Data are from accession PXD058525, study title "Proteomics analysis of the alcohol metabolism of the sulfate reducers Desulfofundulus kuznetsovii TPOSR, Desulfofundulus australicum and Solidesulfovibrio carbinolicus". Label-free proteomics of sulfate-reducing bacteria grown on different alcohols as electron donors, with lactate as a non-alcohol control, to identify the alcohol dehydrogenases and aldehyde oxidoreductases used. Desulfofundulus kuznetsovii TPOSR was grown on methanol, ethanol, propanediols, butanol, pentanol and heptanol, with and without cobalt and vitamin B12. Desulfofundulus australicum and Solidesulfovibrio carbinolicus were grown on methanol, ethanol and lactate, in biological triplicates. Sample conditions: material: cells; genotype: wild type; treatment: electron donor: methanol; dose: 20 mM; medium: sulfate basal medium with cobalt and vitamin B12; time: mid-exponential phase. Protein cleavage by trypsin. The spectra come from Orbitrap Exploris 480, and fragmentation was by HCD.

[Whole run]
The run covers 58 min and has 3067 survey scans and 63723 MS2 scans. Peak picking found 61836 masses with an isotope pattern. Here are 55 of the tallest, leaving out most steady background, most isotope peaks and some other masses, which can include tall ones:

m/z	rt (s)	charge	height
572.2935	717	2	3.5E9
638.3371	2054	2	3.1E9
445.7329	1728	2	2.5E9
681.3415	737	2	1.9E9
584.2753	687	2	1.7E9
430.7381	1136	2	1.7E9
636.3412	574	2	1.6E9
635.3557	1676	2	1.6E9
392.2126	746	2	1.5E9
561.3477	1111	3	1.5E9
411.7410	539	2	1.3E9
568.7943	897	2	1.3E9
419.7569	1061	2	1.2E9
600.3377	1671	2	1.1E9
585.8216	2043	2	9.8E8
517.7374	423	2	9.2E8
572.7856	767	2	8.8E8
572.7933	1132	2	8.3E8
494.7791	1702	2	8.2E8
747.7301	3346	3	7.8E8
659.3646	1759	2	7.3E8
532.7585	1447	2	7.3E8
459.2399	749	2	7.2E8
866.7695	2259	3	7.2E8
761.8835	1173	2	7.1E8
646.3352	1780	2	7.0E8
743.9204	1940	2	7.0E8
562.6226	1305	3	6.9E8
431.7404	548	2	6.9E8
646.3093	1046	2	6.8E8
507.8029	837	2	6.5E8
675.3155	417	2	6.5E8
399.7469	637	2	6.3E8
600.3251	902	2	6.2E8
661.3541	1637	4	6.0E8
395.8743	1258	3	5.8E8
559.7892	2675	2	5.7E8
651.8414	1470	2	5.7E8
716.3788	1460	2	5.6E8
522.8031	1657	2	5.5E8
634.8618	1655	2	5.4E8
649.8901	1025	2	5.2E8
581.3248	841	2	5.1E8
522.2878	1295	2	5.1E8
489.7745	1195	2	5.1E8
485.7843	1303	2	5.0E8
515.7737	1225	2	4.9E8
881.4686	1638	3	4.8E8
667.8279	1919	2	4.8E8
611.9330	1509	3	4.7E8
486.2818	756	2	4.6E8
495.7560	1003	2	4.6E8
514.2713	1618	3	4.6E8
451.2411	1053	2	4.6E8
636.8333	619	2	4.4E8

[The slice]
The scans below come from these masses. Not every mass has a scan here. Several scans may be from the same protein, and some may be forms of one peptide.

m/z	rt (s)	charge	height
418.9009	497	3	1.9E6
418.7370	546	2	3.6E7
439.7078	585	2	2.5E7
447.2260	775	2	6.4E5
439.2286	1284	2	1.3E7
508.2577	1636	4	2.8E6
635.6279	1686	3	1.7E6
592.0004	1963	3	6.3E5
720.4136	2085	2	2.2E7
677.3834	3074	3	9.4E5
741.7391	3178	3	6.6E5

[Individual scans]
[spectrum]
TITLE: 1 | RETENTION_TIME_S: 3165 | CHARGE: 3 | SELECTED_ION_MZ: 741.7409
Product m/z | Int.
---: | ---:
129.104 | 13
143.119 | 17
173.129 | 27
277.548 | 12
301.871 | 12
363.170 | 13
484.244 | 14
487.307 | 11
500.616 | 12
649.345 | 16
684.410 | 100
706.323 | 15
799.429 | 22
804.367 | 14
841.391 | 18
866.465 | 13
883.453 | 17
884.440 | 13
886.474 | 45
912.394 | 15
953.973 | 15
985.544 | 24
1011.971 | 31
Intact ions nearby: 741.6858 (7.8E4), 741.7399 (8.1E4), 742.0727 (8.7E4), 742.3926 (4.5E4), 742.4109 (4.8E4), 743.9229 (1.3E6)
Interpretation: GLNAEEVAVLLEVSDPALLDR 90%
From: [FeFe] hydrogenase H-cluster radical SAM maturase HydG (C3Y92_05405, A0A4P6HZ97, Solidesulfovibrio carbinolicus)
Matched peaks: a2 (143.119), y6 (684.410), y7 (799.429), b9 (883.453), y8 (886.474), y9 (985.544)

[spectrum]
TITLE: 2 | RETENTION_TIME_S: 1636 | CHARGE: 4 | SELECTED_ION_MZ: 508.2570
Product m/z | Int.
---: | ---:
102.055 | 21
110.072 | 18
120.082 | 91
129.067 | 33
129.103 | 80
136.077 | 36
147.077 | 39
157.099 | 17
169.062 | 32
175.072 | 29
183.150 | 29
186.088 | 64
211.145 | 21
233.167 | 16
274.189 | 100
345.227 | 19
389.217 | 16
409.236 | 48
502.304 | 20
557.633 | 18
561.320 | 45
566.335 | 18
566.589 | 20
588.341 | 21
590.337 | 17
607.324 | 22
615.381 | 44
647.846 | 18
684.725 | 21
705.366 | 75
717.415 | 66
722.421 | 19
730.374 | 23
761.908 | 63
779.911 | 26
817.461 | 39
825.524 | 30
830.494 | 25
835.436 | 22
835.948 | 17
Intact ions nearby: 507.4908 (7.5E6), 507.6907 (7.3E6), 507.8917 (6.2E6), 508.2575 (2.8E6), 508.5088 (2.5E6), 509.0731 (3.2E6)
Interpretation: SSDAFIDDDRIHAALANAK 90%
From: [FeFe] hydrogenase H-cluster radical SAM maturase HydG (C3Y92_05405, A0A4P6HZ97, Solidesulfovibrio carbinolicus)
Matched peaks: imm(H) (110.072), imm(F) (120.082), y1-H2O (129.103), a2 (147.077), b2 (175.072), y11++ (590.337), y12++ (647.846), y13++ (705.366), y14++ (761.908), y15++ (835.436)

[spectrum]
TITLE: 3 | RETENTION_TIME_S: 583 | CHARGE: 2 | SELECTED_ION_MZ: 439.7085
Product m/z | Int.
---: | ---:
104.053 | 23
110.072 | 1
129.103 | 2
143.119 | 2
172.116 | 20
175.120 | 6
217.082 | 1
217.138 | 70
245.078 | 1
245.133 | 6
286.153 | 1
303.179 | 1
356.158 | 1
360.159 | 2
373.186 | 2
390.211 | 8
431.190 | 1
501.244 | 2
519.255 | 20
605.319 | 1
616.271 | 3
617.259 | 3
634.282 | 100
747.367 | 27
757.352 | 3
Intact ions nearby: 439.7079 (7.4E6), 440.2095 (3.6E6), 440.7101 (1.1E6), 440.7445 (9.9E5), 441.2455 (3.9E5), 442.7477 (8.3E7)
Interpretation: MIDESQR 99%
From: [FeFe] hydrogenase H-cluster radical SAM maturase HydG (C3Y92_05405, A0A4P6HZ97, Solidesulfovibrio carbinolicus)
Matched peaks: imm(M) (104.053), y1 (175.120), internal ES (217.082), a2 (217.138), internal DE (245.078), b2 (245.133), y2-NH3 (286.153), y2 (303.179), b3 (360.159), y3-NH3 (373.186), y3 (390.211), precursor-NH3++ (431.190), y4-H2O (501.244), y4 (519.255), y5-H2O (616.271), y5-NH3 (617.259), y5 (634.282), y6 (747.367)

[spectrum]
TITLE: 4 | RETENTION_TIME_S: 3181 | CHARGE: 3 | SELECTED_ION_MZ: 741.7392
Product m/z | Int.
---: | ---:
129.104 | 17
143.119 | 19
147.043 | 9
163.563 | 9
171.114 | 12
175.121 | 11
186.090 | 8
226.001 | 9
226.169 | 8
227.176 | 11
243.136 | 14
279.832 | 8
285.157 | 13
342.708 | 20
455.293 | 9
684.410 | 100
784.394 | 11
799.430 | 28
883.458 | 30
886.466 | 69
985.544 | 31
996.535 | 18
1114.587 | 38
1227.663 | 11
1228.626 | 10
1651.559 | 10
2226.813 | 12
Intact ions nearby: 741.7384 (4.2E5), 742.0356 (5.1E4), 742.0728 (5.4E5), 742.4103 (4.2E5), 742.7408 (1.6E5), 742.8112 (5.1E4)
The same precursor as scan 1 and at about the same time. Shared peaks include scan 1's b9, y6, y7, y8 and y9.
Interpretation: GLNAEEVAVLLEVSDPALLDR 99%
From: [FeFe] hydrogenase H-cluster radical SAM maturase HydG (C3Y92_05405, A0A4P6HZ97, Solidesulfovibrio carbinolicus)
Matched peaks: a2 (143.119), b2 (171.114), y1 (175.121), internal NA (186.090), internal LL (227.176), internal LE (243.136), b3 (285.157), y6++ (342.708), y6 (684.410), b8 (784.394), y7 (799.430), b9 (883.458), y8 (886.466), y9 (985.544), b10 (996.535), y10 (1114.587), y11 (1227.663)

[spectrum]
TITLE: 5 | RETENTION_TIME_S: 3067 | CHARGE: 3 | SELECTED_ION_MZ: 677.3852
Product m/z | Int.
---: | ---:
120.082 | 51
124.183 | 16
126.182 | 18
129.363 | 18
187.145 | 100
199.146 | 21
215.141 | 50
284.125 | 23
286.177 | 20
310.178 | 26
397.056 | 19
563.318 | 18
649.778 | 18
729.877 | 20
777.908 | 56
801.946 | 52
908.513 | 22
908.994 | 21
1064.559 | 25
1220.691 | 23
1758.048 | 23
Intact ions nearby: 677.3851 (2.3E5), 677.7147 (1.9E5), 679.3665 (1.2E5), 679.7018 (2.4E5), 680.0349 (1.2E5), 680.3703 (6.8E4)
Interpretation: TLAAAPDAVAAIIDKALDYK 90%
From: [FeFe] hydrogenase H-cluster radical SAM maturase HydG (C3Y92_05405, A0A4P6HZ97, Solidesulfovibrio carbinolicus)
Matched peaks: a2 (187.145), b2 (215.141), internal APD (284.125), b3 (286.177), y2 (310.178), y15++ (801.946), y18++ (908.513), y11 (1220.691)

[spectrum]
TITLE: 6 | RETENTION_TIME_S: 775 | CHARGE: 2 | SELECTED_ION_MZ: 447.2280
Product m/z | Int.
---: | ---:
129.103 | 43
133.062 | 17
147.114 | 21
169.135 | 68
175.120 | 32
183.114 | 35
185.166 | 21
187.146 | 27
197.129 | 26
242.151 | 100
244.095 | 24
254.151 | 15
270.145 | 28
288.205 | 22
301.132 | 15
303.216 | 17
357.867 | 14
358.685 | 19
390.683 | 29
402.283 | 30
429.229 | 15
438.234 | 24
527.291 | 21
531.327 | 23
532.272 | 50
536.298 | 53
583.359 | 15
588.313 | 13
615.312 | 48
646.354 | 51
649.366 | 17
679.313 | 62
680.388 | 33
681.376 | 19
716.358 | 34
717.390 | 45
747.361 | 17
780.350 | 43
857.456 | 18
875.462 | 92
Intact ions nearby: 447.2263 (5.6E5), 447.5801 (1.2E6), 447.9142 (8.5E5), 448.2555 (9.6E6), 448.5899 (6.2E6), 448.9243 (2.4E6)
Interpretation: LTM(+15.99)DEIR 99%
From: [FeFe] hydrogenase H-cluster radical SAM maturase HydG (C3Y92_05405, A0A4P6HZ97, Solidesulfovibrio carbinolicus)
Matched peaks: y1 (175.120), a2 (187.146), b2-H2O (197.129), y2 (288.205), y6-CH4SO++ (358.685), y6++ (390.683), y4 (532.272), y5-CH4SO (615.312), y5 (679.313), y6-CH4SO (716.358)

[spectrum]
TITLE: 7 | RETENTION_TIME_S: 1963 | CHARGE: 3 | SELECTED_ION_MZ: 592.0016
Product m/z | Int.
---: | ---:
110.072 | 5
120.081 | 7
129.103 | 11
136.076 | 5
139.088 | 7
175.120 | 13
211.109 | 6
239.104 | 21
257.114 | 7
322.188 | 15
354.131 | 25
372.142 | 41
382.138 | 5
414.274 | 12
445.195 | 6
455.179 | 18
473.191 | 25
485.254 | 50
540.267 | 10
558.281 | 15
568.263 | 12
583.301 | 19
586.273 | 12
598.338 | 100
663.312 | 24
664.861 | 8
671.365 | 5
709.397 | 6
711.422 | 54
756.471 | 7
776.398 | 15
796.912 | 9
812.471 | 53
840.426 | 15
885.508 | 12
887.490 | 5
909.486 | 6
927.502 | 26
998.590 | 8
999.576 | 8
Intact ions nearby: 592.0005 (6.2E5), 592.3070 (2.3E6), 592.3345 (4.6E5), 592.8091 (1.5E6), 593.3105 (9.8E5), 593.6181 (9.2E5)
Interpretation: HEDPLAIIEDVKPGLK 90%
From: UDP-N-acetylmuramoyl-L-alanyl-D-glutamate--2,6-diaminopimelate ligase (murE, A0A4P6HRW2, Solidesulfovibrio carbinolicus)
Matched peaks: imm(H) (110.072), y1-H2O (129.103), b3 (382.138), y4 (414.274), b10-H2O++ (558.281), b6 (663.312), y7 (756.471), b7 (776.398), y8 (885.508), precursor++ (887.490), y9 (998.590)

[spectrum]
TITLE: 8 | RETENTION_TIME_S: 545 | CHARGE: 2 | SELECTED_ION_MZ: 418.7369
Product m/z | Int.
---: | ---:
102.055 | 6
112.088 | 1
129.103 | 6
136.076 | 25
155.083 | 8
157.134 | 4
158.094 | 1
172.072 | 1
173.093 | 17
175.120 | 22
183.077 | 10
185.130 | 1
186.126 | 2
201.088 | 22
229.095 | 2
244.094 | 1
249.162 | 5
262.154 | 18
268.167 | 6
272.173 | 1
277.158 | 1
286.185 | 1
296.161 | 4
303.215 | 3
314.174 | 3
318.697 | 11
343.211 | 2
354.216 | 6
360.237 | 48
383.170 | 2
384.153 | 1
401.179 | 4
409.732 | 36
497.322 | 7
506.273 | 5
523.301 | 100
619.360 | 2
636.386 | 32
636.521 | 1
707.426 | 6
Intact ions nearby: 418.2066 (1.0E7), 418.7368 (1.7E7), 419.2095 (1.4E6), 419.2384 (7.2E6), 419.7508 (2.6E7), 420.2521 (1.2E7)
Interpretation: EAIYGKR 99%
From: [FeFe] hydrogenase H-cluster radical SAM maturase HydG (C3Y92_05405, A0A4P6HZ97, Solidesulfovibrio carbinolicus)
Matched peaks: a1 (102.055), imm(R-NH3) (112.088), imm(Y) (136.076), internal AI-CO (157.134), y1-NH3 (158.094), a2 (173.093), y1 (175.120), b2-H2O (183.077), internal AI (185.130), internal GK (186.126), b2 (201.088), internal IY-CO (249.162), y4++ (262.154), internal IY (277.158), b3-H2O (296.161), y2 (303.215), b3 (314.174), y5++ (318.697), y3-NH3 (343.211), y6++ (354.216), y3 (360.237), precursor-H2O++ (409.732), y4-NH3 (506.273), y4 (523.301), y5-NH3 (619.360), y5 (636.386), y6 (707.426)

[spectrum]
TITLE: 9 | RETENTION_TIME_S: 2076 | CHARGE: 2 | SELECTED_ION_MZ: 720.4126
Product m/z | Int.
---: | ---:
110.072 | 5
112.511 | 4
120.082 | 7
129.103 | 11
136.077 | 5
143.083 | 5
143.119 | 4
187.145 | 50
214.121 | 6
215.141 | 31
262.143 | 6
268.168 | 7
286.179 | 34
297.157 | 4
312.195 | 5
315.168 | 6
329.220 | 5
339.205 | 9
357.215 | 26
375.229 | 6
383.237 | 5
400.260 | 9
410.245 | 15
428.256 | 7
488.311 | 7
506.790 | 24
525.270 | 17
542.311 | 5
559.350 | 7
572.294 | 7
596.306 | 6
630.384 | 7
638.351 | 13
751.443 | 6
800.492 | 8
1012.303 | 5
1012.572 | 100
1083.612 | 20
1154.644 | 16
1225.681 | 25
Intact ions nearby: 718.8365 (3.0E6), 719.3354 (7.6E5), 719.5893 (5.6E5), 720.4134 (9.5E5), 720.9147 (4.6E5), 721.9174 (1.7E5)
Against scan 5, the neutral mass is about 590.32 Da lighter. Recurring here: scan 5's b2 and b3. Moved by the same mass, divided by the ion's charge: that scan's y15++ to 506.790 (y10++ here).
Interpretation: TLAAAPDAVAAIIDK 99%
From: [FeFe] hydrogenase H-cluster radical SAM maturase HydG (C3Y92_05405, A0A4P6HZ97, Solidesulfovibrio carbinolicus)
Matched peaks: y1-H2O (129.103), internal AA (143.083), a2 (187.145), internal AAA (214.121), b2 (215.141), y2 (262.143), b3-H2O (268.168), b3 (286.179), a4 (329.220), b4-H2O (339.205), b4 (357.215), y3 (375.229), a5 (400.260), b5-H2O (410.245), b5 (428.256), y4 (488.311), y10++ (506.790), internal PDAVAA (525.270), y11++ (542.311), y5 (559.350), y6 (630.384), y8 (800.492), y10 (1012.572), y11 (1083.612), y12 (1154.644), y13 (1225.681)

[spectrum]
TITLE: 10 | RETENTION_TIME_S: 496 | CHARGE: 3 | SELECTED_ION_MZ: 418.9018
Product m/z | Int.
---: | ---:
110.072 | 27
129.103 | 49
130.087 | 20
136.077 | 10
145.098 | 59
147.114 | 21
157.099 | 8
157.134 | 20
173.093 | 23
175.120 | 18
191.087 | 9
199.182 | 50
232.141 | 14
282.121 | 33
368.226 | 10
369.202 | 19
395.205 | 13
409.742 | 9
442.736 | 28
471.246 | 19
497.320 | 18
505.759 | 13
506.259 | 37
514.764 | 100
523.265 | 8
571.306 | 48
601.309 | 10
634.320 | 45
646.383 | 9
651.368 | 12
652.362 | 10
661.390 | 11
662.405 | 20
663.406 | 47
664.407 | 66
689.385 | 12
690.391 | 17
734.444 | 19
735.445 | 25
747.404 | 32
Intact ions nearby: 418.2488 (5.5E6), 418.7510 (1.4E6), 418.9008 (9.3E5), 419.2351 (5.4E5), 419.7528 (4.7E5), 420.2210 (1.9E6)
Interpretation: LLSGHIQHHGR 99%
From: UDP-N-acetylmuramoyl-L-alanyl-D-glutamate--2,6-diaminopimelate ligase (murE, A0A4P6HRW2, Solidesulfovibrio carbinolicus)
Matched peaks: imm(H) (110.072), y1 (175.120), a2 (199.182), y2 (232.141), internal SGH (282.121), y3 (369.202), internal LSGH (395.205), y7++ (442.736), y8++ (471.246), y9-H2O++ (505.759), y4 (506.259), y9++ (514.764), y10++ (571.306), y5 (634.320), y6 (747.404)

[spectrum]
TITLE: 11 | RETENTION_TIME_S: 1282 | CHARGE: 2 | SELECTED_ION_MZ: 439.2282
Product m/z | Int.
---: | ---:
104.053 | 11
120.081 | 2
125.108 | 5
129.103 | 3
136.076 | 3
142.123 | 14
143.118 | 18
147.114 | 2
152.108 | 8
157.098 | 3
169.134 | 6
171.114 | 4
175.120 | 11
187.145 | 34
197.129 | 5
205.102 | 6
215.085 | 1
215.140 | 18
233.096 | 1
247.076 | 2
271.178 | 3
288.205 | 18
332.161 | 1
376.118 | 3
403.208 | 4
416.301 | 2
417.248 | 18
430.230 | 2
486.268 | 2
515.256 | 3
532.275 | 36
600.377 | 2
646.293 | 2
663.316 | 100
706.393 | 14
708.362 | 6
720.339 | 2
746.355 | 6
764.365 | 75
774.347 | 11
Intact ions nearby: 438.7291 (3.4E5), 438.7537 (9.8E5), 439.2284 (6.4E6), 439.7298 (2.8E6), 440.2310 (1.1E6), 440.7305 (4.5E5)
Relative to scan 6, this peptide measures about 16.00 Da lighter. The peaks in common include scan 6's y1, y2 and y4. Shifted by that mass: that scan's y5 to 663.316.
Interpretation: LTMDEIR 99%
From: [FeFe] hydrogenase H-cluster radical SAM maturase HydG (C3Y92_05405, A0A4P6HZ97, Solidesulfovibrio carbinolicus)
Matched peaks: imm(M) (104.053), y1 (175.120), a2 (187.145), b2-H2O (197.129), internal TM-CO (205.102), internal TM-H2O (215.085), b2 (215.140), internal TM (233.096), internal MD (247.076), y2-NH3 (271.178), y2 (288.205), y5++ (332.161), internal MDE (376.118), y3 (417.248), y4 (532.275), y5-NH3 (646.293), y5 (663.316), y6-H2O (746.355), y6 (764.365)

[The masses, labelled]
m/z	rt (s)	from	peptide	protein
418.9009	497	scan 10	LLSGHIQHHGR	murE
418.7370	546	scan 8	EAIYGKR	[FeFe] hydrogenase H-cluster radical SAM maturase HydG (A0A4P6HZ97)
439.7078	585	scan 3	MIDESQR	[FeFe] hydrogenase H-cluster radical SAM maturase HydG (A0A4P6HZ97)
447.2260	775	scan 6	LTM(+15.99)DEIR	[FeFe] hydrogenase H-cluster radical SAM maturase HydG (A0A4P6HZ97)
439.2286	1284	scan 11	LTMDEIR	[FeFe] hydrogenase H-cluster radical SAM maturase HydG (A0A4P6HZ97)
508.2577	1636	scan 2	SSDAFIDDDRIHAALANAK	[FeFe] hydrogenase H-cluster radical SAM maturase HydG (A0A4P6HZ97)
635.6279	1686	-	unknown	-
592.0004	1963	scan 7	HEDPLAIIEDVKPGLK	murE
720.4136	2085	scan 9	TLAAAPDAVAAIIDK	[FeFe] hydrogenase H-cluster radical SAM maturase HydG (A0A4P6HZ97)
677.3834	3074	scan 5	TLAAAPDAVAAIIDKALDYK	[FeFe] hydrogenase H-cluster radical SAM maturase HydG (A0A4P6HZ97)
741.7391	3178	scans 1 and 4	GLNAEEVAVLLEVSDPALLDR	[FeFe] hydrogenase H-cluster radical SAM maturase HydG (A0A4P6HZ97)

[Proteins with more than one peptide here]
- Scans 1, 2, 3, 4, 5, 6, 8, 9 and 11: 7 peptides of [FeFe] hydrogenase H-cluster radical SAM maturase HydG (C3Y92_05405, A0A4P6HZ97, Solidesulfovibrio carbinolicus). These scans cover residues 1-67, 77-83 and 117-123 of its 478 residues.
- Scans 7 and 10: 2 peptides of UDP-N-acetylmuramoyl-L-alanyl-D-glutamate--2,6-diaminopimelate ligase (murE, A0A4P6HRW2, Solidesulfovibrio carbinolicus). These scans cover residues 267-277 and 411-426 of its 487 residues.